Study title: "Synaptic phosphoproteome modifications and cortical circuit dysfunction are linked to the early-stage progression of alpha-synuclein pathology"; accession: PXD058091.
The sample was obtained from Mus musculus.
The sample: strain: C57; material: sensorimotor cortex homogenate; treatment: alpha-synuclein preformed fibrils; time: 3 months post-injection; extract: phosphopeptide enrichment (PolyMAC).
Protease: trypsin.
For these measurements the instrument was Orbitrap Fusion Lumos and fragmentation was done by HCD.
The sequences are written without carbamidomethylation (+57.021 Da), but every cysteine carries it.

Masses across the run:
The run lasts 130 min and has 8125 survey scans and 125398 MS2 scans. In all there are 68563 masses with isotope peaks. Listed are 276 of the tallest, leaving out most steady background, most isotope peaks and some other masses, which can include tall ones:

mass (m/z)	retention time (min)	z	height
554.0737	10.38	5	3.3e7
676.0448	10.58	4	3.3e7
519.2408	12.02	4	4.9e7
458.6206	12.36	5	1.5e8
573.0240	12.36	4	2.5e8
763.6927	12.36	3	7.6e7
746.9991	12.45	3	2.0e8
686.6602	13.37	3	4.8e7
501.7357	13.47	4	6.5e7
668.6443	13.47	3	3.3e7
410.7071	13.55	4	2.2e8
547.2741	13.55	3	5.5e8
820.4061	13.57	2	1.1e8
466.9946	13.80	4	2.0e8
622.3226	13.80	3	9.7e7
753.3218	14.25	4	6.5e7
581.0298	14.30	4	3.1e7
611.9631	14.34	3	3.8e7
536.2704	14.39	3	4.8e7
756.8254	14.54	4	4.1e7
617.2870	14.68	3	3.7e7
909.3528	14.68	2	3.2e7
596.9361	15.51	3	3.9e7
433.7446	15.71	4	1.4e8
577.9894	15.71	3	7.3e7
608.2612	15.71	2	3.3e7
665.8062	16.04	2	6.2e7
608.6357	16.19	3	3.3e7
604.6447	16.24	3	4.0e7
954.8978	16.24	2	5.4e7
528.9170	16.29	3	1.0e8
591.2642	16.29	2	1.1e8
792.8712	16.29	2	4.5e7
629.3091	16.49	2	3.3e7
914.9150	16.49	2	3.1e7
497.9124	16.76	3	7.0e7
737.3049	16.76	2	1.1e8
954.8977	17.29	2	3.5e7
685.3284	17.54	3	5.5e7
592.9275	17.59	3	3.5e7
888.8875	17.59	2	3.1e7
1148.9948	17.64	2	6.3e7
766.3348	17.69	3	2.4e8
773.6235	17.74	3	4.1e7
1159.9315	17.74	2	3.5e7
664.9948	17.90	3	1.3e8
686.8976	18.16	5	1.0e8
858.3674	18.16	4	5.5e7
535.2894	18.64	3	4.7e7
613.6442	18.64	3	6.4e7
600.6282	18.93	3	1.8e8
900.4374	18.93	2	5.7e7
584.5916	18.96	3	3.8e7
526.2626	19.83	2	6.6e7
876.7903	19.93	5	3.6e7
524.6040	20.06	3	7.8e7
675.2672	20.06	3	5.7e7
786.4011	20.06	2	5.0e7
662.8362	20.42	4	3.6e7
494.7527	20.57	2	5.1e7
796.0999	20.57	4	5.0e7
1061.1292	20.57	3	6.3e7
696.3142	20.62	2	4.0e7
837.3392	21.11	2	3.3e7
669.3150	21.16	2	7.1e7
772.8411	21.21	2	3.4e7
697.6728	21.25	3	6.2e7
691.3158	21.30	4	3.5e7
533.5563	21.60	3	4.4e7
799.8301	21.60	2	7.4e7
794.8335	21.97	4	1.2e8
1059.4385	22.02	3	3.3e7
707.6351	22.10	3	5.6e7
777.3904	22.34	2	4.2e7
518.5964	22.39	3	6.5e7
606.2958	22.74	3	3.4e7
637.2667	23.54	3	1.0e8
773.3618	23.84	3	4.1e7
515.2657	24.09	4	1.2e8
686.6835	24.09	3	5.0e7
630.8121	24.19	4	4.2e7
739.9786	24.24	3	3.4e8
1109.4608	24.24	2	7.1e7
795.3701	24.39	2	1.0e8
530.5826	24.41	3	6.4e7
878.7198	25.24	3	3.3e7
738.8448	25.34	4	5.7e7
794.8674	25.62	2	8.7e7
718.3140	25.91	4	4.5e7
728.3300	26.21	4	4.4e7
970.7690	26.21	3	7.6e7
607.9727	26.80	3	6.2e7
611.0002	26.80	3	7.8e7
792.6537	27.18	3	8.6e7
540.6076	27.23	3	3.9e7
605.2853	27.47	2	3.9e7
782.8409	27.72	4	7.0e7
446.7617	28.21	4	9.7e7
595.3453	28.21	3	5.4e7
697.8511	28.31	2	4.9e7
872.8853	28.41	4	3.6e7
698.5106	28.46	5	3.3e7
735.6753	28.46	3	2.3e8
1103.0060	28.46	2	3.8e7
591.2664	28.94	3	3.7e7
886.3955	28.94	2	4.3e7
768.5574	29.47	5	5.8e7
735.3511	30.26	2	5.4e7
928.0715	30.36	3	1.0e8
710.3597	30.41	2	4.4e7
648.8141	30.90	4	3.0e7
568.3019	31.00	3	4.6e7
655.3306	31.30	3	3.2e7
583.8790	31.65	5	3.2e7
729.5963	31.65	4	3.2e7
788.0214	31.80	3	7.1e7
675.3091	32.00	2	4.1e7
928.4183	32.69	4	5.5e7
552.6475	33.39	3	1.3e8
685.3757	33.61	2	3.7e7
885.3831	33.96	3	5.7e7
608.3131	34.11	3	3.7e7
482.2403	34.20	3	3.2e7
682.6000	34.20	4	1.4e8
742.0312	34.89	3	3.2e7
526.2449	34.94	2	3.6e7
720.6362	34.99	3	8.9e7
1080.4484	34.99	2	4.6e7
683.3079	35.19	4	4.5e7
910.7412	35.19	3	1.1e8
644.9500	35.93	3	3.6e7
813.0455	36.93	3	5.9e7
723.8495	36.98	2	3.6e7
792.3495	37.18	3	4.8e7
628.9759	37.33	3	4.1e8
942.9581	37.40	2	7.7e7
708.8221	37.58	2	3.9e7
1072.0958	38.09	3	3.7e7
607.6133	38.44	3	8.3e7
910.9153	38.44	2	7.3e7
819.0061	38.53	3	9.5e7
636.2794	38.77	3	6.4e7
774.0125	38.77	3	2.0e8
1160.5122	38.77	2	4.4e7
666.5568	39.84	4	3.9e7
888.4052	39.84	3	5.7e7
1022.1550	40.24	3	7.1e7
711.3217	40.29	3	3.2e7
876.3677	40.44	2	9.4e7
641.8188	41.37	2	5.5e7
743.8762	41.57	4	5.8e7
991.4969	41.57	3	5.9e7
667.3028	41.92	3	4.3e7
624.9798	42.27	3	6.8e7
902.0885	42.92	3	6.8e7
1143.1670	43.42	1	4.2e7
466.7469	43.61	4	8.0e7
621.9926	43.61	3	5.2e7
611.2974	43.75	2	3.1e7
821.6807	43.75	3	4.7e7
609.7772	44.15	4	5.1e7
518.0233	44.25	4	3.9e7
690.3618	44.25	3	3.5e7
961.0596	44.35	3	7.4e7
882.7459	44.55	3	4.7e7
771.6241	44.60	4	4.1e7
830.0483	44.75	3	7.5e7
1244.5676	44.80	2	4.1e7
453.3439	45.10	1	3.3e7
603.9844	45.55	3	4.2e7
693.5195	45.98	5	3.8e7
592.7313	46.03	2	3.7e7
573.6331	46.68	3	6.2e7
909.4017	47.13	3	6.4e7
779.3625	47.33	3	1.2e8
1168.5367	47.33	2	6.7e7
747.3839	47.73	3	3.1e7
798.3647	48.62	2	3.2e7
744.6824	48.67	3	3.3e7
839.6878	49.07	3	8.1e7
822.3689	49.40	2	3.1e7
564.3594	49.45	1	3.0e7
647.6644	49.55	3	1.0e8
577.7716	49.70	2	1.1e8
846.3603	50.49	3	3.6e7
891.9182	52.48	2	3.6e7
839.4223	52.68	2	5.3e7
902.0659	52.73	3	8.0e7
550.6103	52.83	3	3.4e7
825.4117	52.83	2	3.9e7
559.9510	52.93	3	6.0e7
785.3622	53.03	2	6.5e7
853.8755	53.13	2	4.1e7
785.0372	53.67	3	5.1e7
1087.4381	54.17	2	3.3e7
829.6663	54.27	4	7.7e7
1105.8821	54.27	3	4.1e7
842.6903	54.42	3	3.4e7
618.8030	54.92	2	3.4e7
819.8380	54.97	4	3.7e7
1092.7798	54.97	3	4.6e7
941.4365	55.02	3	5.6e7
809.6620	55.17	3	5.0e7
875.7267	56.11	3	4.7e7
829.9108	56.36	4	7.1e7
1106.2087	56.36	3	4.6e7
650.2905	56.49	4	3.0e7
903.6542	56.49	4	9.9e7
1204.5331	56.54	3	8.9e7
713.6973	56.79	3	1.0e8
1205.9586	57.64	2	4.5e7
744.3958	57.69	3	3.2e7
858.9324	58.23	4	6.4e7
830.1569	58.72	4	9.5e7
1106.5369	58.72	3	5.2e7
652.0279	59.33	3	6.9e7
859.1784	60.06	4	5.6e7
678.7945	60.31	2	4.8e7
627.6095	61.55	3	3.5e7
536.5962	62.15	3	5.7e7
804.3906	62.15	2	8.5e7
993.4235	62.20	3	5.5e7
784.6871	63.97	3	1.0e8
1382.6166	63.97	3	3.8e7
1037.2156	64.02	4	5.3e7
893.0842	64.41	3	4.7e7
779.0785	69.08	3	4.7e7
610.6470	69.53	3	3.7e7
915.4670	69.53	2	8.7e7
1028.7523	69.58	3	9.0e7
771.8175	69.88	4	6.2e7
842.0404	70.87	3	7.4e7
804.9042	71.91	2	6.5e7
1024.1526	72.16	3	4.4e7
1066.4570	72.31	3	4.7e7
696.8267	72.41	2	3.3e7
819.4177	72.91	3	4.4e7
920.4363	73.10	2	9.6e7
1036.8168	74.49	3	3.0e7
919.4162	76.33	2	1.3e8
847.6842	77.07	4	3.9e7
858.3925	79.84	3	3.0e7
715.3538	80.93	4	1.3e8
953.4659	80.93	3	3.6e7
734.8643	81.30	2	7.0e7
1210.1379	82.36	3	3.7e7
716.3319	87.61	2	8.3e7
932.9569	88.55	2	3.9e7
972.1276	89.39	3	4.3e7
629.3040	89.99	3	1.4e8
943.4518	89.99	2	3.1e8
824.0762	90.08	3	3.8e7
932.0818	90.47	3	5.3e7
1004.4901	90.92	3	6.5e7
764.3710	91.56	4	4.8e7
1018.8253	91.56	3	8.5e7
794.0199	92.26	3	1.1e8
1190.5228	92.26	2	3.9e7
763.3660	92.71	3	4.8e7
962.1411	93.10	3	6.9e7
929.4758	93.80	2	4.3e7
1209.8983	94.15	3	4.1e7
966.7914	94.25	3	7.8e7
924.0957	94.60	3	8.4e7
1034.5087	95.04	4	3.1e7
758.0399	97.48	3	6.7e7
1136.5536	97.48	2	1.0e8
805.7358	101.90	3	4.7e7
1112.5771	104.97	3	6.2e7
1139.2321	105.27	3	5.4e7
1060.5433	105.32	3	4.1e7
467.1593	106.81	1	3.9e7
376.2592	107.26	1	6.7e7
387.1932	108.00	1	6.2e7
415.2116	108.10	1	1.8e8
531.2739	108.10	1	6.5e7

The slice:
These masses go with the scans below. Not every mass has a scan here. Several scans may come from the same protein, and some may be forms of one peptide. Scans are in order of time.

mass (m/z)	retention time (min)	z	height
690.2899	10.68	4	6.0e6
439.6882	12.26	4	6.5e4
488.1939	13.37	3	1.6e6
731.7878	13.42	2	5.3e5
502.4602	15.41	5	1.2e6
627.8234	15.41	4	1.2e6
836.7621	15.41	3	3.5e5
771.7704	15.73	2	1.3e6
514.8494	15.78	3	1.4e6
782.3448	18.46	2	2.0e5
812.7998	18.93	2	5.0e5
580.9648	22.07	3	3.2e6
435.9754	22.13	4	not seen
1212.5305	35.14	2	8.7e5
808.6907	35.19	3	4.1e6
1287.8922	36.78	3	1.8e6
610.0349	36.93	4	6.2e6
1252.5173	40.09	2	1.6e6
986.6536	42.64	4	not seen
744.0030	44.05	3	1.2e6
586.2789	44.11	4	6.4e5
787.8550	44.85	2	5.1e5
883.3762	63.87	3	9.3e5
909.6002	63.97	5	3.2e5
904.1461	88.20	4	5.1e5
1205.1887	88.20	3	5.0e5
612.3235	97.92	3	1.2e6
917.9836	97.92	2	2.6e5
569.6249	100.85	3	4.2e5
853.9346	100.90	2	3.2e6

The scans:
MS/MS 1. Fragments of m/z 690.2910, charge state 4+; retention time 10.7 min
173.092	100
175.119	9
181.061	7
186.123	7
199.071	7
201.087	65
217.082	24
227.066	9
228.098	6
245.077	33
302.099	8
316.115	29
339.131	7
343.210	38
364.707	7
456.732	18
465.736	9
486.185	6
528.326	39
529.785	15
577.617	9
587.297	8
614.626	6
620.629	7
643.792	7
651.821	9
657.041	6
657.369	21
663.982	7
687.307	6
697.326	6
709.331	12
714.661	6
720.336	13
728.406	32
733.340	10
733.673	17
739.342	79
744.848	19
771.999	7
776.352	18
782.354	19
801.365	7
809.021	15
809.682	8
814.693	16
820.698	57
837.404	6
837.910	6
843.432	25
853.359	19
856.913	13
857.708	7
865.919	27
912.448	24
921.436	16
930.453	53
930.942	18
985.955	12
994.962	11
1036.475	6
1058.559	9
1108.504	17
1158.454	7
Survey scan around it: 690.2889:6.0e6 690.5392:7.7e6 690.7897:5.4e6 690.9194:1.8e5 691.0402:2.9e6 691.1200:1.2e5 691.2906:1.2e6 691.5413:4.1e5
Peak labels: y1 = 175.12; y3 = 343.21; y5 = 528.33; y6 = 657.37; y7 = 728.41; y7(2+) = 364.71; y8 = 843.43; y9(2+) = 465.74; y10 = 1058.56; y10(2+) = 529.79; y11(2+) = 587.30; y12(2+) = 651.82; y13(2+) = 709.33; y14(2+) = 744.85; y16(2+) = 837.40; y17(2+) = 865.92; y17(3+) = 577.62; y18(3+) = 620.63; y19(2+) = 994.96; y22(3+) = 772.00; y24(3+) = 853.36; b2 = 201.09; b3 = 316.12; y9-H2O = 912.45; y9-H2O(2+) = 456.73; y17-H2O(2+) = 856.91; y18-H2O(2+) = 921.44; y19-H2O(2+) = 985.96; y20-H3PO4(2+) = 1036.48; y22-H3PO4(2+) = 1108.50; a2 = 173.09; internal GK = 186.12; internal ED-CO = 217.08; internal ED-H2O = 227.07; internal ED = 245.08; internal DEG = 302.10; y16(2+)+i = 837.91
Peptide matches: {"AEDEGST[Phospho]EEGGKADEDKSDAEGKPAR": 0.65, "AEDEGS[Phospho]TEEGGKADEDKSDAEGKPAR": 0.35}
Positional isomers that this scan does not fully resolve.
Source protein: Transcription elongation factor A protein-like 5 (Tceal5, Q8CCT4)

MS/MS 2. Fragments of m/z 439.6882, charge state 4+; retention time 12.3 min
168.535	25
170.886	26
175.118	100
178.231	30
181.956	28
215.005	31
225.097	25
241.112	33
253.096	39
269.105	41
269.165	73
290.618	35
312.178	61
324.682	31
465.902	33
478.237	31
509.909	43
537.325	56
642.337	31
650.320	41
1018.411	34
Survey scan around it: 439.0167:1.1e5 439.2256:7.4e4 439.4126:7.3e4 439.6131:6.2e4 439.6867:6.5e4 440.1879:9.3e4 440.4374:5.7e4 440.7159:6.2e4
Peak labels: y1 = 175.12; y2 = 312.18; y4 = 537.33; y4(2+) = 269.17; y8(2+) = 478.24; b2 = 269.11; y5-H2O(2+) = 324.68; a2 = 241.11
Peptide matches: {"MHDS[Phospho]HLSSDEPKHR": 0.65, "MHDSHLS[Phospho]SDEPKHR": 0.15, "MHDSHLSS[Phospho]DEPKHR": 0.10}
Positional isomers that this scan does not fully resolve.
Source protein: Excitatory amino acid transporter 2 (Slc1a2, P43006)

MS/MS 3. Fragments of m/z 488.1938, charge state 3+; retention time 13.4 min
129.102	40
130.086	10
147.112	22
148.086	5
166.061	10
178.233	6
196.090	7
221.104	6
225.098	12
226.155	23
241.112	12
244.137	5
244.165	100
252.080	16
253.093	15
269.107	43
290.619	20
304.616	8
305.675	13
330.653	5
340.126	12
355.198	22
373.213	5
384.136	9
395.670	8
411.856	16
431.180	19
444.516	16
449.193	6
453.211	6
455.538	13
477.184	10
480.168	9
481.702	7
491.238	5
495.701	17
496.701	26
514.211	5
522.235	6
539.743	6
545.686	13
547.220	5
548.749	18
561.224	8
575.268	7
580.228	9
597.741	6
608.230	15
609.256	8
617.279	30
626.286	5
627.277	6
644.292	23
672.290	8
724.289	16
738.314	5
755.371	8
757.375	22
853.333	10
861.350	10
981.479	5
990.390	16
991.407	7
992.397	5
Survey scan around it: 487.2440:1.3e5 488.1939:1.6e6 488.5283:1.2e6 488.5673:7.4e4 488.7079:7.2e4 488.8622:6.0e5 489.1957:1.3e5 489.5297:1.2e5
Peak labels: y1 = 147.11; y2 = 244.17; y3 = 373.21; y5 = 575.27; y8 = 992.40; y8(2+) = 496.70; y10(2+) = 597.74; y11(3+) = 444.52; b2 = 269.11; b3 = 384.14; b5 = 608.23; b5(2+) = 304.62; b9(2+) = 545.69; y1-H2O = 129.10; y1-NH3 = 130.09; y2-H2O = 226.16; y3-H2O = 355.20; y6-H3PO4 = 644.29; y7-H3PO4 = 757.38; y9-H3PO4 = 981.48; y9-H3PO4(2+) = 491.24; y10-H3PO4(2+) = 548.75; y11-H3PO4(2+) = 617.28; b7-H3PO4(2+) = 395.67; b10-H3PO4(2+) = 561.22; a2 = 241.11; a5 = 580.23; parent-H3PO4(3+) = 455.54; internal SH = 225.10; internal HD = 253.09; internal HDS = 340.13; internal DSHL = 453.21; internal HDSH = 477.18
Peptide matches: {"MHDSHLS[Phospho]SDEPK": 0.98}
Source protein: Excitatory amino acid transporter 2 (Slc1a2, P43006)

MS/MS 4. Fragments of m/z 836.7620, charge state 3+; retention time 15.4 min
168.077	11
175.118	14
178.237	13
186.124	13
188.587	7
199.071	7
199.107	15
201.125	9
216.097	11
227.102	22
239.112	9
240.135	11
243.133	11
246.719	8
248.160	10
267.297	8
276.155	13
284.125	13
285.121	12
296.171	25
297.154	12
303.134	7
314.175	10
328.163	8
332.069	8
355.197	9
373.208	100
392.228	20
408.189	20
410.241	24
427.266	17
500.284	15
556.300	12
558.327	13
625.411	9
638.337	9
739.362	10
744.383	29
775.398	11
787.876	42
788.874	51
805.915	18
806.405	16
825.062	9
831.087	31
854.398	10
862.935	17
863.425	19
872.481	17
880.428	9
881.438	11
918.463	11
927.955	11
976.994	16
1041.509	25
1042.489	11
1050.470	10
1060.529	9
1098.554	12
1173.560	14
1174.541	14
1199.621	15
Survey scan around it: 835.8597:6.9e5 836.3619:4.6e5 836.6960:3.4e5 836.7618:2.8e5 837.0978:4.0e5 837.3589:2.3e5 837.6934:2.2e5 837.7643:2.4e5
Peak labels: y2 = 276.16; y3 = 373.21; y5 = 558.33; y7 = 744.38; y8 = 872.48; y11 = 1199.62; y15(2+) = 805.92; y17(2+) = 862.94; y19(2+) = 976.99; y20(2+) = 1041.51; b4 = 427.27; b5 = 556.30; y3-H2O = 355.20; y18-H2O(2+) = 918.46; b2-H2O = 168.08; b3-H2O = 296.17; b3-NH3 = 297.15; b4-NH3 = 410.24; b9-NH3 = 881.44; parent-NH3(3+) = 831.09; internal GK = 186.12; internal PE-CO = 199.11; internal PE = 227.10; internal LE = 243.13; internal PGE = 284.13; internal QAQ = 328.16
Peptide matches: {"QGKLEVEGGPGEQAQQKGEGKPEK": 0.90}
Source protein: Transcription elongation factor A protein-like 5 (Tceal5, Q8CCT4)

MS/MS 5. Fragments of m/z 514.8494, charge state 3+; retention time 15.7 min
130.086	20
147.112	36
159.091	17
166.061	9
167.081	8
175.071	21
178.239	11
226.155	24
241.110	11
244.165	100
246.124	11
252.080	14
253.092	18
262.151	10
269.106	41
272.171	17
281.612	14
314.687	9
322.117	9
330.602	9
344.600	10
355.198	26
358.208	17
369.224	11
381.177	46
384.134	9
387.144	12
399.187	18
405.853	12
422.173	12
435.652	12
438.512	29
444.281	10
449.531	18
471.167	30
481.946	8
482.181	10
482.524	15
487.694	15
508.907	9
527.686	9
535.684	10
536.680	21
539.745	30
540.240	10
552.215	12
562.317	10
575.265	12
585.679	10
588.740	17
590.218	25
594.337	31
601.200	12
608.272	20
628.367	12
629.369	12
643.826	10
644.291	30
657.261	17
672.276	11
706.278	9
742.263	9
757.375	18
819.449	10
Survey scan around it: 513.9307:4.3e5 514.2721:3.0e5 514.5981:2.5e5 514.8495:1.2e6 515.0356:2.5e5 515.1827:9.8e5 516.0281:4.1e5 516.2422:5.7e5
Relative to scan 3, the neutral mass is about 79.97 Da heavier. The peaks in common include that scan's b2, b3, y1, y2 and y5. Moved by the same mass, divided by the ion's charge: that scan's b5(2+) to 344.60, y11(3+) to 471.17.
Peak labels: y1 = 147.11; y2 = 244.17; y5 = 575.27; y6 = 742.26; y11(3+) = 471.17; b2 = 269.11; b3 = 384.13; b5(2+) = 344.60; y1-NH3 = 130.09; y2-H2O = 226.16; y3-H2O = 355.20; y6-H3PO4 = 644.29; y7-H3PO4 = 757.38; y11-H3PO4(2+) = 657.26; b5-H3PO4 = 590.22; b7-H3PO4(2+) = 435.65; b9-H3PO4(2+) = 536.68; b10-H3PO4(2+) = 601.20; a2 = 241.11; internal HD = 253.09
Peptide matches: {"MHDS[Phospho]HLS[Phospho]SDEPK": 0.98}
Source protein: Excitatory amino acid transporter 2 (Slc1a2, P43006)

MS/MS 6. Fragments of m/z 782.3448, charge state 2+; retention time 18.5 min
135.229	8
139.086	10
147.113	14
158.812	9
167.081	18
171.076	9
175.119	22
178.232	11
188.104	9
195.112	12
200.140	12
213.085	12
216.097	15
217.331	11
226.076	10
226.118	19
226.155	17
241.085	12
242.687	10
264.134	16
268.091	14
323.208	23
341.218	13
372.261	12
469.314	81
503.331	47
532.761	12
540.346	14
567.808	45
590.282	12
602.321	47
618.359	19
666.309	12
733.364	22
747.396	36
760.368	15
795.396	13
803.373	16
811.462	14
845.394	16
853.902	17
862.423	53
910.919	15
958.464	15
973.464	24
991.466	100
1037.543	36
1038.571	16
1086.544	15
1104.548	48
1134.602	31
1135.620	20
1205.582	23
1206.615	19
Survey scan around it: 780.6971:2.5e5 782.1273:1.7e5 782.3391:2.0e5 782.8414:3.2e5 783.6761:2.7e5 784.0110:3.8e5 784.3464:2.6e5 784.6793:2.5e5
Peak labels: y1 = 147.11; y3 = 372.26; y4 = 469.31; y5 = 540.35; y8 = 811.46; y10 = 1037.54; y11 = 1134.60; y11(2+) = 567.81; y12-H3PO4(2+) = 602.32; parent-H3PO4(2+) = 733.36; internal PPK = 323.21
Peptide matches: {"DM[Oxidation]S[Phospho]PPEGDVAPPKK": 0.99}
Source protein: Capping protein inhibiting regulator of actin like (Cracdl, E9Q3M9)

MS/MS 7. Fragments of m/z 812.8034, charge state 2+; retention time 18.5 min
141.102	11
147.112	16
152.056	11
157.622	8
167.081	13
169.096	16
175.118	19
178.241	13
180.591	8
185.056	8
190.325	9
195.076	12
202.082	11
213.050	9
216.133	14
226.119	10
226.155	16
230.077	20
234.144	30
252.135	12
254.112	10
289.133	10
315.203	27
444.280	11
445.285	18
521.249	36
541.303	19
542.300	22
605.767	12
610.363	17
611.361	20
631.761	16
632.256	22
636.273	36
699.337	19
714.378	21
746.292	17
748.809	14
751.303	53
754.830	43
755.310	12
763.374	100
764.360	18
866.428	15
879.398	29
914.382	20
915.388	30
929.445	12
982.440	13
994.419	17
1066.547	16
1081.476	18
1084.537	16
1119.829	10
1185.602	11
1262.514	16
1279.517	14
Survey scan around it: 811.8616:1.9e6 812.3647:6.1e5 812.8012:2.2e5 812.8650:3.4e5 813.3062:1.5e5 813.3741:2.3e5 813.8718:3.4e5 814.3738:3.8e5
Peak labels: y1 = 175.12; y4 = 521.25; y5 = 636.27; y6 = 751.30; y7 = 879.40; y8 = 994.42; b2 = 230.08; y2-NH3 = 289.13; y10-H3PO4(2+) = 605.77; b2-NH3 = 213.05; a2 = 202.08
Peptide matches: {"DNSS[Phospho]FDKDDSQMR": 0.75, "DNS[Phospho]SFDKDDSQMR": 0.25}
Positional isomers that this scan does not fully resolve.
Source protein: R3H domain containing 1 (R3hdm1, E9Q9Q2)

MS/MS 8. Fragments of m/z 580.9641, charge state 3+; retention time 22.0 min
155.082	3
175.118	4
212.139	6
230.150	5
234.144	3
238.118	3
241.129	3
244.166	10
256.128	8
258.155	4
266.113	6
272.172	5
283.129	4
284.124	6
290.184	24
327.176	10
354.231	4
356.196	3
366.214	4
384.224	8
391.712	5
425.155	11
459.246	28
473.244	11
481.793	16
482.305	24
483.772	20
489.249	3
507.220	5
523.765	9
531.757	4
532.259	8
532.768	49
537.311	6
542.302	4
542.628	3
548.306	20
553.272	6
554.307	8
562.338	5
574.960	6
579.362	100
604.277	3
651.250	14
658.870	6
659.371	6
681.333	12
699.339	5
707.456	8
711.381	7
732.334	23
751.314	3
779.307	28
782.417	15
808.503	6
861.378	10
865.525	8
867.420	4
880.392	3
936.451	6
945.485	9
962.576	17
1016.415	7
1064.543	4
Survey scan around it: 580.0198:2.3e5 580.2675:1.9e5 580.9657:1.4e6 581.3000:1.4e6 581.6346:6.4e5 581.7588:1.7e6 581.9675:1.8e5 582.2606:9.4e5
Peak labels: y1 = 175.12; y2 = 272.17; y4 = 482.31; y5 = 579.36; y5(2+) = 290.18; y6 = 707.46; y6(2+) = 354.23; y7 = 808.50; y8 = 865.53; y9 = 962.58; y9(2+) = 481.79; y12(2+) = 658.87; b2 = 258.16; b3 = 425.16; b5 = 651.25; b6 = 779.31; y5-NH3 = 562.34; y10-NH3(2+) = 537.31; b2-NH3 = 241.13; b3-H3PO4 = 327.18; b5-H3PO4 = 553.27; b6-H3PO4 = 681.33; b9-H3PO4 = 936.45; b9-H2O = 1016.42; b10-H3PO4 = 1064.54; a6 = 751.31; parent-H3PO4(3+) = 548.31; parent-H2O(3+) = 574.96; internal PG = 155.08; internal TK-H2O = 212.14; internal TK = 230.15; internal PGT-H2O = 238.12; internal PGT = 256.13; internal PGTK = 384.22; y12(2+)+i = 659.37
Peptide matches: {"TRS[Phospho]PEQPGTKPPLPR": 0.99}
Source protein: Capping protein inhibiting regulator of actin like (Cracdl, E9Q3M9)

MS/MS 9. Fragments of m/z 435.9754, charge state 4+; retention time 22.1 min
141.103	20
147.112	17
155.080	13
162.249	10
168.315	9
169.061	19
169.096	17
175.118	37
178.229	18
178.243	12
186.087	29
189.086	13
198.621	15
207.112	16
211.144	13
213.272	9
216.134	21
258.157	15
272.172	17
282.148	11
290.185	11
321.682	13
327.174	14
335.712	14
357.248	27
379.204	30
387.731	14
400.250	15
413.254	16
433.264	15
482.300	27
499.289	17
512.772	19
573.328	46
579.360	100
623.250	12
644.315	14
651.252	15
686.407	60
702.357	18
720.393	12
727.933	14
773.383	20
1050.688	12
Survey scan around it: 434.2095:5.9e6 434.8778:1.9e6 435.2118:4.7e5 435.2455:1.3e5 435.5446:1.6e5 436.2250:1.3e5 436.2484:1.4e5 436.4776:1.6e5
The same neutral mass as scan 8, at another charge and at about the same time. The peaks in common include that scan's b2, b5, y1, y2, y4, y5 and y5(2+).
Peak labels: y1 = 175.12; y2 = 272.17; y4 = 482.30; y5 = 579.36; y5(2+) = 290.19; y8(2+) = 433.26; b2 = 258.16; b5 = 651.25; b3-H3PO4 = 327.17; a5 = 623.25
Peptide matches: {"TRS[Phospho]PEQPGTKPPLPR": 0.98}
Source protein: Capping protein inhibiting regulator of actin like (Cracdl, E9Q3M9)

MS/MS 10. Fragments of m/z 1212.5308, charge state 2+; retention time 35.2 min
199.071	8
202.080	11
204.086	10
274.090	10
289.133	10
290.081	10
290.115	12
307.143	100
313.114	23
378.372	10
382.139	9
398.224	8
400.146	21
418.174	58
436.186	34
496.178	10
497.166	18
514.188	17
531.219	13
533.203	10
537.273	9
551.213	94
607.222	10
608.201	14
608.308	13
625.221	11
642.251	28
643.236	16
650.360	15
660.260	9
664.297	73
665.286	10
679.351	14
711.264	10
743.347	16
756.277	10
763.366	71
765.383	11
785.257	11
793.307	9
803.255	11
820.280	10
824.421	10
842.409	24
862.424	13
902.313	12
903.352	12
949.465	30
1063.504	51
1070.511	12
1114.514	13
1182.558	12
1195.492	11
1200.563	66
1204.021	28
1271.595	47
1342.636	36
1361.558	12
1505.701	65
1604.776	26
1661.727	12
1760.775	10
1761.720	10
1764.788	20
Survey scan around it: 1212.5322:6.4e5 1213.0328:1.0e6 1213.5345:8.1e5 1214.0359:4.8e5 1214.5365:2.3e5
Peak labels: y2 = 307.14; y3 = 436.19; y4 = 551.21; y5 = 664.30; y6 = 763.37; y7 = 862.42; y8 = 949.47; y9 = 1063.50; y10 = 1200.56; y11 = 1271.60; y12 = 1342.64; y13 = 1505.70; y14 = 1604.78; y15 = 1764.79; b6 = 660.26; b7 = 820.28; b12 = 1361.56; b15 = 1661.73; b16 = 1760.78; y2-H2O = 289.13; y2-NH3 = 290.12; y3-H2O = 418.17; y4-H2O = 533.20; y10-H2O = 1182.56; b2-H2O = 199.07; b3-H2O = 313.11; b4-H2O = 400.15; b5-H2O = 514.19; b6-H2O = 642.25; b6-NH3 = 643.24; b7-NH3 = 803.26; parent-NH3(2+) = 1204.02; internal SN = 202.08; internal EC = 290.08
Peptide matches: {"ESNSNQCVYAAHNSVVIDECK": 0.99}
Source protein: Excitatory amino acid transporter 2 (Slc1a2, P43006)

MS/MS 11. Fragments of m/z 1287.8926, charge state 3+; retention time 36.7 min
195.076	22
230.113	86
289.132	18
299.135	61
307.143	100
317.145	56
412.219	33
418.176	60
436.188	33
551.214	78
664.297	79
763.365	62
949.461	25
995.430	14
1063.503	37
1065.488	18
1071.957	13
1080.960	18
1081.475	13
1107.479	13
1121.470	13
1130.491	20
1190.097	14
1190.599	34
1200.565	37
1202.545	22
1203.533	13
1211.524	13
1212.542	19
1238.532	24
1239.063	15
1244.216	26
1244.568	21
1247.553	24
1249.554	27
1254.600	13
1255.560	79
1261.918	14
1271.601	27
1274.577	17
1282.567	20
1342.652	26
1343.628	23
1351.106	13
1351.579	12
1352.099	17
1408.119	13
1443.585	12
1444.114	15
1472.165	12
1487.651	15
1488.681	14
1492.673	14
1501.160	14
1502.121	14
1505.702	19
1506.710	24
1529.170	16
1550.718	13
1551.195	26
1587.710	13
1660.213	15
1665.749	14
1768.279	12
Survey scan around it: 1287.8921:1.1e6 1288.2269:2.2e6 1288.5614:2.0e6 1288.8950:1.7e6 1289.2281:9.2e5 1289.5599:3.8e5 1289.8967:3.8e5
Against scan 10, this peptide measures about 1437.61 Da heavier. The peaks in common include scan 10's y5, y6, y8, y9, y10, y11, y12 and y13.
Peak labels: y2 = 307.14; y3 = 436.19; y4 = 551.21; y5 = 664.30; y6 = 763.37; y8 = 949.46; y9 = 1063.50; y10 = 1200.57; y11 = 1271.60; y12 = 1342.65; y13 = 1505.70; b2 = 230.11; b3 = 317.15; b9 = 1065.49; b10 = 1202.55; y2-H2O = 289.13; y3-H2O = 418.18; y13-NH3 = 1488.68; y21-H3PO4(2+) = 1203.53; b3-H2O = 299.14; b4-H2O = 412.22; b20-H3PO4(2+) = 1211.52; b22-H3PO4(2+) = 1282.57; b23-H3PO4(2+) = 1351.11; b24-H3PO4(2+) = 1408.12; b26-H3PO4(2+) = 1501.16; y13+i = 1506.71
Peptide matches: {"TQSIYDDKNHRESNS[Phospho]NQCVYAAHNSVVIDECK": 0.50, "TQSIYDDKNHRES[Phospho]NSNQCVYAAHNSVVIDECK": 0.45}
Positional isomers that this scan does not fully resolve.
Source protein: Excitatory amino acid transporter 2 (Slc1a2, P43006)

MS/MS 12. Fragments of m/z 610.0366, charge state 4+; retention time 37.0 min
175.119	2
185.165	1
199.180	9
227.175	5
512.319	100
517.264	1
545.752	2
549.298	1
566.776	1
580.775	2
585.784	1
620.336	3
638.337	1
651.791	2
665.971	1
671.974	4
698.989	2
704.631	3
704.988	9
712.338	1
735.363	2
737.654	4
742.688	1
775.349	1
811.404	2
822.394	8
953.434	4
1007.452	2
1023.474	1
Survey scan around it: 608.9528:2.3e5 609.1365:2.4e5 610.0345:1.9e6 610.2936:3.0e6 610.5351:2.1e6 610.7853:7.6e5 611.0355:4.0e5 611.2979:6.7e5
Peak labels: y1 = 175.12; y5 = 549.30; y6 = 620.34; y7 = 735.36; y8 = 822.39; y9 = 953.43; y10(2+) = 545.75; y12(2+) = 651.79; y19(3+) = 704.63; y20(3+) = 737.65; y21(3+) = 775.35; b2 = 227.18; y19-H3PO4(2+) = 1007.45; a2 = 199.18
Peptide matches: {"ILVSSSRPQS[Phospho]PDHMSDASISSR": 0.60, "ILVS[Phospho]SSRPQSPDHMSDASISSR": 0.15, "ILVSS[Phospho]SRPQSPDHMSDASISSR": 0.10, "ILVSSS[Phospho]RPQSPDHMSDASISSR": 0.10}
Positional isomers that this scan does not fully resolve.
Source protein: Capping protein inhibiting regulator of actin like (Cracdl, E9Q3M9)

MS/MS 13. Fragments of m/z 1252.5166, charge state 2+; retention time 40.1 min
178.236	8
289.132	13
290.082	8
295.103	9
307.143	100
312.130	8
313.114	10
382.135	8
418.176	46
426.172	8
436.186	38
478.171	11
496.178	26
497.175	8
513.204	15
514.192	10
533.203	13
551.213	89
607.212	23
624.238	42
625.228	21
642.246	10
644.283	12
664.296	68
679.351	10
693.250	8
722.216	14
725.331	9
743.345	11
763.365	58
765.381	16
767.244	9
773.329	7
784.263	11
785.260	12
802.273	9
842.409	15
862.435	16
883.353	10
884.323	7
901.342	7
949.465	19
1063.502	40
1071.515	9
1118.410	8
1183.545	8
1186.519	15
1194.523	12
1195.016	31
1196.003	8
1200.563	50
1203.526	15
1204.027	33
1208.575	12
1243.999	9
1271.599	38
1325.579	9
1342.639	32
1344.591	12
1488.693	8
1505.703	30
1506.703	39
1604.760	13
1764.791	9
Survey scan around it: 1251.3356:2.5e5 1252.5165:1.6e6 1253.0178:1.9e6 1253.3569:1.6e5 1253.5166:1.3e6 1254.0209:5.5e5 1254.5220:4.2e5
Compared with scan 10, this peptide measures about 79.97 Da heavier. Shared peaks include that scan's y8, y9, y10, y11, y12, y13, y14 and y15.
Peak labels: y2 = 307.14; y3 = 436.19; y4 = 551.21; y5 = 664.30; y6 = 763.37; y7 = 862.44; y8 = 949.47; y9 = 1063.50; y10 = 1200.56; y11 = 1271.60; y12 = 1342.64; y13 = 1505.70; y14 = 1604.76; y15 = 1764.79; y2-H2O = 289.13; y3-H2O = 418.18; y4-H2O = 533.20; y10-NH3 = 1183.55; y13-NH3 = 1488.69; b3-H2O = 313.11; b5-H3PO4 = 514.19; b6-H3PO4 = 642.25; b6-H2O = 722.22; b7-H3PO4 = 802.27; b8-H3PO4 = 901.34; parent-H3PO4(2+) = 1203.53; parent-NH3(2+) = 1244.00; internal EC = 290.08; parent-H3PO4(2+)+i = 1204.03; y13+i = 1506.70
Peptide matches: {"ESNS[Phospho]NQCVYAAHNSVVIDECK": 0.65, "ES[Phospho]NSNQCVYAAHNSVVIDECK": 0.35}
Positional isomers that this scan does not fully resolve.
Source protein: Excitatory amino acid transporter 2 (Slc1a2, P43006)

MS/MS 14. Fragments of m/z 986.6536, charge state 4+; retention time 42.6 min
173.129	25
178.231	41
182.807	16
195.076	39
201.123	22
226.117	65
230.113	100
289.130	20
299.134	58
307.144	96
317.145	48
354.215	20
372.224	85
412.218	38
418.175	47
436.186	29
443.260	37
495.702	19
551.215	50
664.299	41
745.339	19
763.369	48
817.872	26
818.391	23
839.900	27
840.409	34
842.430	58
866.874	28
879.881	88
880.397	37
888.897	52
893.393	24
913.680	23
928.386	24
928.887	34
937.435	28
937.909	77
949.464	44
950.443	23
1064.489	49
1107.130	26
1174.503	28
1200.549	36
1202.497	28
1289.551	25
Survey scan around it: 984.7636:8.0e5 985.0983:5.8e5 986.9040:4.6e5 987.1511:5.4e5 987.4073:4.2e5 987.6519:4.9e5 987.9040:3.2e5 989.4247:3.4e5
Peak labels: y2 = 307.14; y3 = 436.19; y4 = 551.22; y5 = 664.30; y6 = 763.37; y8 = 949.46; y10 = 1200.55; y30(4+) = 928.89; b2 = 230.11; b3 = 317.15; b15(2+) = 928.39; y3-H2O = 418.18; b3-H2O = 299.13; b4-H2O = 412.22
Peptide matches: {"TQSIYDDKNHRES[Phospho]NSNQCVY[Phospho]AAHNSVVIDECK at M+2": 0.30, "TQSIY[Phospho]DDKNHRESNSNQCVY[Phospho]AAHN[Deamidated]SVVIDECK at M+1": 0.25, "TQSIYDDKNHRESNS[Phospho]NQCVY[Phospho]AAHNSVVIDECK at M+2": 0.15, "TQSIYDDKNHRES[Phospho]NS[Phospho]NQCVYAAHNSVVIDECK at M+2": 0.05}
Source protein: Excitatory amino acid transporter 2 (Slc1a2, P43006), if the peptide is right

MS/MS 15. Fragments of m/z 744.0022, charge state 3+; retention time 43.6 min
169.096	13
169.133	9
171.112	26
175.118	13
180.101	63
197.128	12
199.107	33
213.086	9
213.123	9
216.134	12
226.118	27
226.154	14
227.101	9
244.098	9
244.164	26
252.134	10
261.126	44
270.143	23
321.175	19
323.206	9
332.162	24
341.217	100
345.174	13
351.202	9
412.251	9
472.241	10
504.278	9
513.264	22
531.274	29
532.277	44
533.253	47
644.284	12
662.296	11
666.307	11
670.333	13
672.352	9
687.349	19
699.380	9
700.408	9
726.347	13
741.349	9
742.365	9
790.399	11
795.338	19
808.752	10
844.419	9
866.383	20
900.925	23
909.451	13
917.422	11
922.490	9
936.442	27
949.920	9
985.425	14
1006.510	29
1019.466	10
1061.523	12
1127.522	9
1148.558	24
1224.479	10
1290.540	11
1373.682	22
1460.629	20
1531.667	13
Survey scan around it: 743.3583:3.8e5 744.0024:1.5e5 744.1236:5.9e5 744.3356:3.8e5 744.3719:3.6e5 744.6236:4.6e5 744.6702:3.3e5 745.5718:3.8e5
Peak labels: y2 = 244.16; y3 = 341.22; y3(2+) = 171.11; y4 = 412.25; y9 = 909.45; y10 = 1006.51; y17(2+) = 949.92; y18(2+) = 985.43; b2 = 261.13; b3 = 332.16; b10 = 1224.48; y2-H2O = 226.15; y3-H2O = 323.21; y17-H3PO4(2+) = 900.93; y18-H3PO4(2+) = 936.44; b2-CH4SO = 197.13
Peptide matches: {"IM[Oxidation]APPERDMS[Phospho]PPEGDVAPPK": 0.90}
Source protein: Capping protein inhibiting regulator of actin like (Cracdl, E9Q3M9)

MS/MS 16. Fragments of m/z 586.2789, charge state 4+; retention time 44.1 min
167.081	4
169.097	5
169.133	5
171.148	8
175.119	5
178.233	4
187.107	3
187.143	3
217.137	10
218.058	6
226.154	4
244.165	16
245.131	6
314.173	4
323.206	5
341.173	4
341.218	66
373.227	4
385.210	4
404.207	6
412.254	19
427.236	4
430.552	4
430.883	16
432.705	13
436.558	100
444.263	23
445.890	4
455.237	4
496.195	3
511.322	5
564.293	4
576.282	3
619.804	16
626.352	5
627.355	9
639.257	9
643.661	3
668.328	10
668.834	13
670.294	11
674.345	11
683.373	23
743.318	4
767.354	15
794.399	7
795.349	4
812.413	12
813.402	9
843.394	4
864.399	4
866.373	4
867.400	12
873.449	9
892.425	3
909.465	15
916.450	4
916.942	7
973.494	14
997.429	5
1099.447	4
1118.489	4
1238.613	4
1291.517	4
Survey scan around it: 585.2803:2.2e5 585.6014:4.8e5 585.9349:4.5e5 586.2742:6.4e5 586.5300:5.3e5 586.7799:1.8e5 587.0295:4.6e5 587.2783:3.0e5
Compared with scan 15, the neutral mass is about 112.10 Da heavier. The peaks in common include that scan's y2, y3, y4 and y9. Shifted by that mass: that scan's b2 to 373.23 (b3 here), b3 to 444.26 (b4 here).
Peak labels: y2 = 244.17; y3 = 341.22; y4 = 412.25; y5 = 511.32; y6 = 626.35; y7 = 683.37; y8 = 812.41; y9 = 909.47; y9(2+) = 455.24; b3 = 373.23; b4 = 444.26; y2-H2O = 226.15; y3-H2O = 323.21; y8-H2O = 794.40; b4-NH3 = 427.24; b10-H2O(2+) = 576.28; b11-H3PO4(2+) = 619.80; b12-H3PO4(2+) = 668.33; b16-H3PO4(2+) = 867.40; b17-H3PO4(2+) = 916.94; internal AP = 169.10; internal IM-CO = 217.14; internal IM = 245.13; b12-H3PO4(2+)+i = 668.83
Peptide matches: {"KIMAPPERDMS[Phospho]PPEGDVAPPK": 0.99}
Source protein: Capping protein inhibiting regulator of actin like (Cracdl, E9Q3M9)

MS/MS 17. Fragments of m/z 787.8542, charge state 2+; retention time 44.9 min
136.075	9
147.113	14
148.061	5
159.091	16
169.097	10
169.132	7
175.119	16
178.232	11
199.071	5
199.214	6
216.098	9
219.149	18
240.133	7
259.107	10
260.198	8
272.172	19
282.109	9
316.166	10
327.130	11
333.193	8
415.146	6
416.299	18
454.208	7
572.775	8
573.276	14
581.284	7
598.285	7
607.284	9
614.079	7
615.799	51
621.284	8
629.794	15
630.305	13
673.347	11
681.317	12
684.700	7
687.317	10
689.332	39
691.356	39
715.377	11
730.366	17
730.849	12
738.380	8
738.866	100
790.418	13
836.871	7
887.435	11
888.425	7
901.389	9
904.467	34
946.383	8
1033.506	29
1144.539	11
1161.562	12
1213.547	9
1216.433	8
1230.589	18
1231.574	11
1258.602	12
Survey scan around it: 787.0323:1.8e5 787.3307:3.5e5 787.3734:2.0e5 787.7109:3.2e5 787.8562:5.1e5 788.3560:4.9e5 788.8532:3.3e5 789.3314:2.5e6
Peak labels: y1 = 147.11; y2 = 260.20; y3 = 416.30; y5 = 691.36; y6 = 790.42; y7 = 904.47; y8 = 1033.51; y9 = 1161.56; y9(2+) = 581.28; y5-H2O = 673.35; y7-NH3 = 887.44; y9-NH3 = 1144.54; y9-NH3(2+) = 572.78; y10-H3PO4 = 1230.59; y10-H3PO4(2+) = 615.80; y11-H3PO4(2+) = 689.33; b3-H3PO4 = 316.17; b5-H3PO4 = 573.28; b6-H3PO4 = 687.32; a2 = 219.15; parent-H3PO4(2+) = 738.87
Peptide matches: {"VFS[Phospho]QENVCDRIK": 0.99}
Source protein: Capping protein inhibiting regulator of actin like (Cracdl, E9Q3M9)

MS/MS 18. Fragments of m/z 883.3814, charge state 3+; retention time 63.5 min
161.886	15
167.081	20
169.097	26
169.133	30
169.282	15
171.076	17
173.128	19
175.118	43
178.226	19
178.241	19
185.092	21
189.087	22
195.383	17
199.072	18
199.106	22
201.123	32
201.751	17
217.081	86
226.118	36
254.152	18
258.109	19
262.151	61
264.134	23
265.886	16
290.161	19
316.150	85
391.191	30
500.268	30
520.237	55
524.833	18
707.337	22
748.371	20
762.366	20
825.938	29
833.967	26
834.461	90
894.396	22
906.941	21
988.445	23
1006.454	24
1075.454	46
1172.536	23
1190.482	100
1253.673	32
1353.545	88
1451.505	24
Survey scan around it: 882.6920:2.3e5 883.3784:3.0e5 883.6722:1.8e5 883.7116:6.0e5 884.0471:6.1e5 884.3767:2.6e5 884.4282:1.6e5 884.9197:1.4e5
Peak labels: y1 = 175.12; y2 = 262.15; y3 = 391.19; y4 = 520.24; y6 = 762.37; y11 = 1451.51; b2 = 217.08; b3 = 316.15; b5 = 500.27; y9-H3PO4 = 1075.45; y10-H3PO4 = 1190.48; y11-H3PO4 = 1353.55; b2-H2O = 199.07; a2 = 189.09
Peptide matches: {"SEVIAVEESGPVYDS[Phospho]EDELEESR": 0.90}
Source protein: Capping protein inhibiting regulator of actin like (Cracdl, E9Q3M9)

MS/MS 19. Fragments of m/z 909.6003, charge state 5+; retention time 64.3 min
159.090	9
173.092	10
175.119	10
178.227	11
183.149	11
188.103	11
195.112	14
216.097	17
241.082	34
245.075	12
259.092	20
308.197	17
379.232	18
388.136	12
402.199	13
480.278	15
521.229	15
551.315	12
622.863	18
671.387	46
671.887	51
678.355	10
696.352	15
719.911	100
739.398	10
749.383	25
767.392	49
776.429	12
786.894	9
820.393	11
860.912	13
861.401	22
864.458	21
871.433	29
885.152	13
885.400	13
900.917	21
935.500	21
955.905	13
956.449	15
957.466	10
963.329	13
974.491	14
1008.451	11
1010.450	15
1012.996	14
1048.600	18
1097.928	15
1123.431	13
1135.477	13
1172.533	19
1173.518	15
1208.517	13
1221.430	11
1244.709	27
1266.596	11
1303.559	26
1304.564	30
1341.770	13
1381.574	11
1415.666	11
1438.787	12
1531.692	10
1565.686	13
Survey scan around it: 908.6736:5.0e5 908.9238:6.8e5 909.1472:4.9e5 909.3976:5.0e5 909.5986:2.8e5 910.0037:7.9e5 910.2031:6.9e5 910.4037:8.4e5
Peak labels: y8 = 935.50; y9 = 1048.60; y11 = 1244.71; y11(2+) = 622.86; y12 = 1341.77; y12(2+) = 671.39; y13(2+) = 719.91; y13(3+) = 480.28; b2 = 173.09; b7 = 696.35; b8 = 767.39; b9 = 864.46; b7-H2O = 678.36; b8-H2O = 749.38; a8 = 739.40; internal PPL = 308.20; internal PPLA = 379.23; internal EEE = 388.14; y12(2+)+i = 671.89
Peptide matches: {"TASEPPLAPPVS[Phospho]EEEDEEEEEEEDDNEPPPVIAPRPEHTK": 0.60}
Source protein: Serine/threonine-protein kinase PAK 3 (Pak3, Q61036), if the peptide is right

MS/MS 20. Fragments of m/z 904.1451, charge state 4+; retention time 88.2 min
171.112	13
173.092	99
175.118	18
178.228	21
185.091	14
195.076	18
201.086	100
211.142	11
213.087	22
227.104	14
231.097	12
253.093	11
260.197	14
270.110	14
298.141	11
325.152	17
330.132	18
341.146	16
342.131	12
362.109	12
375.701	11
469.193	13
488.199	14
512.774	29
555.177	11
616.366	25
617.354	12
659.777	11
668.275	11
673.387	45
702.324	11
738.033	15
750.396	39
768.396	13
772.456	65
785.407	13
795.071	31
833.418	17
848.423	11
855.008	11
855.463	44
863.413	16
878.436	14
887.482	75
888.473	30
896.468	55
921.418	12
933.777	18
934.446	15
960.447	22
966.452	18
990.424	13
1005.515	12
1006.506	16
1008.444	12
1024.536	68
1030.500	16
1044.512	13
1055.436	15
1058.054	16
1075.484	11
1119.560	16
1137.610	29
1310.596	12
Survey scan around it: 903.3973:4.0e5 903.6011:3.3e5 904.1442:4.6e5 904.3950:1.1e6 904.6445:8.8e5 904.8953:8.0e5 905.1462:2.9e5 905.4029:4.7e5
Peak labels: y2 = 260.20; y6 = 616.37; y7 = 673.39; y8 = 772.46; y9 = 887.48; y10 = 1024.54; y10(2+) = 512.77; y17(2+) = 896.47; y20(3+) = 738.03; b2 = 201.09; b3 = 330.13; b5 = 488.20; a2 = 173.09; internal GL = 171.11; internal LP = 211.14; internal ET-H2O = 213.09; internal PE = 227.10; internal ET = 231.10; internal HD = 253.09; internal S[Phospho]PP = 362.11
Peptide matches: {"AEETGMSS[Phospho]EDDGLPRS[Phospho]PPEMSLLHDVGPGTTIK": 0.35, "AEETGMS[Phospho]SEDDGLPRS[Phospho]PPEMSLLHDVGPGTTIK": 0.35, "AEETGMS[Phospho]S[Phospho]EDDGLPRSPPEMSLLHDVGPGTTIK": 0.05}
Positional isomers that this scan does not fully resolve.
Source protein: Capping protein inhibiting regulator of actin like (Cracdl, E9Q3M9), if the peptide is right

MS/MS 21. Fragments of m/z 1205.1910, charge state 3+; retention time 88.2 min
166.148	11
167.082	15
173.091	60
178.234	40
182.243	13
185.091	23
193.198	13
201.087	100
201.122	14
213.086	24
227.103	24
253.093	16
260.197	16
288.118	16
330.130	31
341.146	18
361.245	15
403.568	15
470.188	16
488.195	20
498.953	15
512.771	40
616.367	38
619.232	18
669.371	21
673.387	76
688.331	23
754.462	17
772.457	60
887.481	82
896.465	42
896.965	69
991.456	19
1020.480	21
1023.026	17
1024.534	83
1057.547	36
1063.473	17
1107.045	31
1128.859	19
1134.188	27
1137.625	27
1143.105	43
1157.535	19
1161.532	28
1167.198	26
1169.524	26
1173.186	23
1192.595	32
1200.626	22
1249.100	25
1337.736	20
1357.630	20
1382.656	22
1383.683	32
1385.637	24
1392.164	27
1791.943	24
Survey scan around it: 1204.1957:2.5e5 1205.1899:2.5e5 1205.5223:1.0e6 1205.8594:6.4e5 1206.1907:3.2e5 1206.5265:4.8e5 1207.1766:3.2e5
Peak labels: y2 = 260.20; y3 = 361.25; y6 = 616.37; y7 = 673.39; y8 = 772.46; y9 = 887.48; y10 = 1024.53; y10(2+) = 512.77; y11 = 1137.63; y13 = 1337.74; y13(2+) = 669.37; y17 = 1791.94; y17(2+) = 896.47; y23(2+) = 1249.10; b2 = 201.09; b3 = 330.13; b5 = 488.20; b6 = 619.23; y20-H3PO4(2+) = 1057.55; b5-H2O = 470.19; a2 = 173.09; internal SL = 201.12; internal PE = 227.10; internal HD = 253.09; internal ETG = 288.12; y17(2+)+i = 896.97
Peptide matches: {"AEETGMSS[Phospho]EDDGLPRS[Phospho]PPEMSLLHDVGPGTTIK": 0.70, "AEETGMS[Phospho]SEDDGLPRS[Phospho]PPEMSLLHDVGPGTTIK": 0.25}
Positional isomers that this scan does not fully resolve.
Source protein: Capping protein inhibiting regulator of actin like (Cracdl, E9Q3M9)

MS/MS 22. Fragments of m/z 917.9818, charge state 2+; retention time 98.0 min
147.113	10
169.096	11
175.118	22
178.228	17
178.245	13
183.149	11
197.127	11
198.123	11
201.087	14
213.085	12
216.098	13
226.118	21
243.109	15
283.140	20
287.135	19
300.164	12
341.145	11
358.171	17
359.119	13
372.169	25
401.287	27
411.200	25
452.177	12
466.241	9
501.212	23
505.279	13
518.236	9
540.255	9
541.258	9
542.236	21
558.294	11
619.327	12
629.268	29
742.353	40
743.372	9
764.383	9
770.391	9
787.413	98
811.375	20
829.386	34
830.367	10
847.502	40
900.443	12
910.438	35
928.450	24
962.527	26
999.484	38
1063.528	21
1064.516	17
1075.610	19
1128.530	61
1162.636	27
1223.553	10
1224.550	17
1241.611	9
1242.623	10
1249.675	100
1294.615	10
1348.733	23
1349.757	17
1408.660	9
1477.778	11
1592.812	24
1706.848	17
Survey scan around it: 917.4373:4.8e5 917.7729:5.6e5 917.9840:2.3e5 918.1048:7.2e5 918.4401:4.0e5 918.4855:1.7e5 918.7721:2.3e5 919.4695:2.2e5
Peak labels: y1 = 175.12; y3 = 401.29; y7 = 847.50; y8 = 962.53; y9 = 1075.61; y10 = 1162.64; y11 = 1249.68; y12 = 1348.73; y13 = 1477.78; y14 = 1592.81; y15 = 1706.85; b3 = 358.17; b2-NH3 = 226.12; b3-NH3 = 341.15; internal NDE = 359.12
Peptide matches: {"KNDEVSSLDAFLDLIR": 0.99}
Source protein: Excitatory amino acid transporter 2 (Slc1a2, P43006)
Apparently also in the isolation window: AYHEQLSVAEITNACFEPANQMVK, 3+, precursor 917.44. Ions: y1 = 147.11; y4 = 505.28; b5 = 629.27; b6 = 742.35; y7 = 787.41; b7 = 829.39; b8 = 928.45; b9 = 999.48; b10 = 1128.53; y10 = 1223.55; b11 = 1241.61

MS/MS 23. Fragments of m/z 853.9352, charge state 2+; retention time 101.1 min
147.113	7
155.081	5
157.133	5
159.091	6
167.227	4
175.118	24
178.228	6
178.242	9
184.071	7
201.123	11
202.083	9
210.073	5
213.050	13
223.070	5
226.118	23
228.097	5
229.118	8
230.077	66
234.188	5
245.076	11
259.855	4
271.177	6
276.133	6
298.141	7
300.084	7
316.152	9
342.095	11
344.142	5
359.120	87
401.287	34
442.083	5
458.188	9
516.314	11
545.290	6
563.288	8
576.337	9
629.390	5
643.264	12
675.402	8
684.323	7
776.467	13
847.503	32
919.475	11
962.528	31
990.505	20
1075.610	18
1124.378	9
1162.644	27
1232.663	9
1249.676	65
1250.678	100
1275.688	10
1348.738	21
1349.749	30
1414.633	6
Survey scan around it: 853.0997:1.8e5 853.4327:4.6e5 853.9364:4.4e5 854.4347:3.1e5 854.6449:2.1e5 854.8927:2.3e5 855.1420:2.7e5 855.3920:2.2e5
Relative to scan 22, this peptide measures about 128.09 Da lighter. Recurring here: that scan's y1, y3, y7, y8, y9, y10, y11 and y12. Shifted by that mass: scan 22's b3 to 230.08 (b2 here).
Peak labels: y1 = 175.12; y3 = 401.29; y4 = 516.31; y5 = 629.39; y6 = 776.47; y7 = 847.50; y8 = 962.53; y9 = 1075.61; y10 = 1162.64; y11 = 1249.68; y12 = 1348.74; b2 = 230.08; b3 = 359.12; b4 = 458.19; y2-NH3 = 271.18; y11-NH3 = 1232.66; b2-NH3 = 213.05; b3-NH3 = 342.10; a2 = 202.08; internal SL = 201.12; internal EV = 229.12; internal DE = 245.08; internal EVS-H2O = 298.14; internal EVS = 316.15; internal DEV = 344.14; y12+i = 1349.75
Peptide matches: {"NDEVSSLDAFLDLIR": 0.99}
Source protein: Excitatory amino acid transporter 2 (Slc1a2, P43006)

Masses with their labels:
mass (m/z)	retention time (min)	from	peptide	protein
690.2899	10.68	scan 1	AEDEGST[Phospho]EEGGKADEDKSDAEGKPAR (site uncertain)	Tceal5
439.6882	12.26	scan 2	MHDS[Phospho]HLSSDEPKHR (site uncertain)	Slc1a2
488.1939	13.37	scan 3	MHDSHLS[Phospho]SDEPK	Slc1a2
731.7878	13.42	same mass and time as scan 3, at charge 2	MHDSHLS[Phospho]SDEPK	Slc1a2
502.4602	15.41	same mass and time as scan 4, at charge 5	QGKLEVEGGPGEQAQQKGEGKPEK	Tceal5
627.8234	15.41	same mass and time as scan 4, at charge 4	QGKLEVEGGPGEQAQQKGEGKPEK	Tceal5
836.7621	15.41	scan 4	QGKLEVEGGPGEQAQQKGEGKPEK	Tceal5
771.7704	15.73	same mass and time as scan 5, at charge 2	MHDS[Phospho]HLS[Phospho]SDEPK	Slc1a2
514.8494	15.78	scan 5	MHDS[Phospho]HLS[Phospho]SDEPK	Slc1a2
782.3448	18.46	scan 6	DM[Oxidation]S[Phospho]PPEGDVAPPKK	Cracdl
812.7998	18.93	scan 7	DNSS[Phospho]FDKDDSQMR (site uncertain)	R3hdm1
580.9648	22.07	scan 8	TRS[Phospho]PEQPGTKPPLPR	Cracdl
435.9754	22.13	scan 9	TRS[Phospho]PEQPGTKPPLPR	Cracdl
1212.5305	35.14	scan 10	ESNSNQCVYAAHNSVVIDECK	Slc1a2
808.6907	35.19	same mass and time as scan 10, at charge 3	ESNSNQCVYAAHNSVVIDECK	Slc1a2
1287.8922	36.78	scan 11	TQSIYDDKNHRESNS[Phospho]NQCVYAAHNSVVIDECK (site uncertain)	Slc1a2
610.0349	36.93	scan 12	ILVSSSRPQS[Phospho]PDHMSDASISSR (site uncertain)	Cracdl
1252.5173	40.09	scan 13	ESNS[Phospho]NQCVYAAHNSVVIDECK (site uncertain)	Slc1a2
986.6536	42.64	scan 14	TQSIYDDKNHRES[Phospho]NSNQCVY[Phospho]AAHNSVVIDECK at M+2 (only a guess)	Slc1a2, if the peptide is right
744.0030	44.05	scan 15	IM[Oxidation]APPERDMS[Phospho]PPEGDVAPPK	Cracdl
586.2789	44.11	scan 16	KIMAPPERDMS[Phospho]PPEGDVAPPK	Cracdl
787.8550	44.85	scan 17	VFS[Phospho]QENVCDRIK	Cracdl
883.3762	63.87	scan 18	SEVIAVEESGPVYDS[Phospho]EDELEESR	Cracdl
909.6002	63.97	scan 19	TASEPPLAPPVS[Phospho]EEEDEEEEEEEDDNEPPPVIAPRPEHTK (uncertain)	Pak3, if the peptide is right
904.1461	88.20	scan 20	AEETGMSS[Phospho]EDDGLPRS[Phospho]PPEMSLLHDVGPGTTIK (only a guess)	Cracdl, if the peptide is right
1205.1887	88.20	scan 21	AEETGMSS[Phospho]EDDGLPRS[Phospho]PPEMSLLHDVGPGTTIK (site uncertain)	Cracdl
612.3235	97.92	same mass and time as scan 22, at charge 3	KNDEVSSLDAFLDLIR	Slc1a2
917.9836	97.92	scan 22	KNDEVSSLDAFLDLIR	Slc1a2
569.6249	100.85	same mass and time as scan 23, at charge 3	NDEVSSLDAFLDLIR	Slc1a2
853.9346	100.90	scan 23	NDEVSSLDAFLDLIR	Slc1a2

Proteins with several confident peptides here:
- Scans 1 and 4: 2 peptides of Transcription elongation factor A protein-like 5 (Tceal5, Q8CCT4). These scans cover residues 18-67 of its 200 residues.
- Scans 2, 3, 5, 10, 11, 13, 22 and 23: 6 peptides of Excitatory amino acid transporter 2 (Slc1a2, P43006). These scans cover residues 18-31, 158-173 and 518-549 of its 572 residues. Scan 14 may belong here too.
- Scans 6, 8, 9, 12, 15, 16, 17, 18 and 21: 8 peptides of Capping protein inhibiting regulator of actin like (Cracdl, E9Q3M9). These scans cover residues 61-83, 111-122, 147-201, 498-538 and 959-973 of its 1175 residues. Scan 20 may belong here too.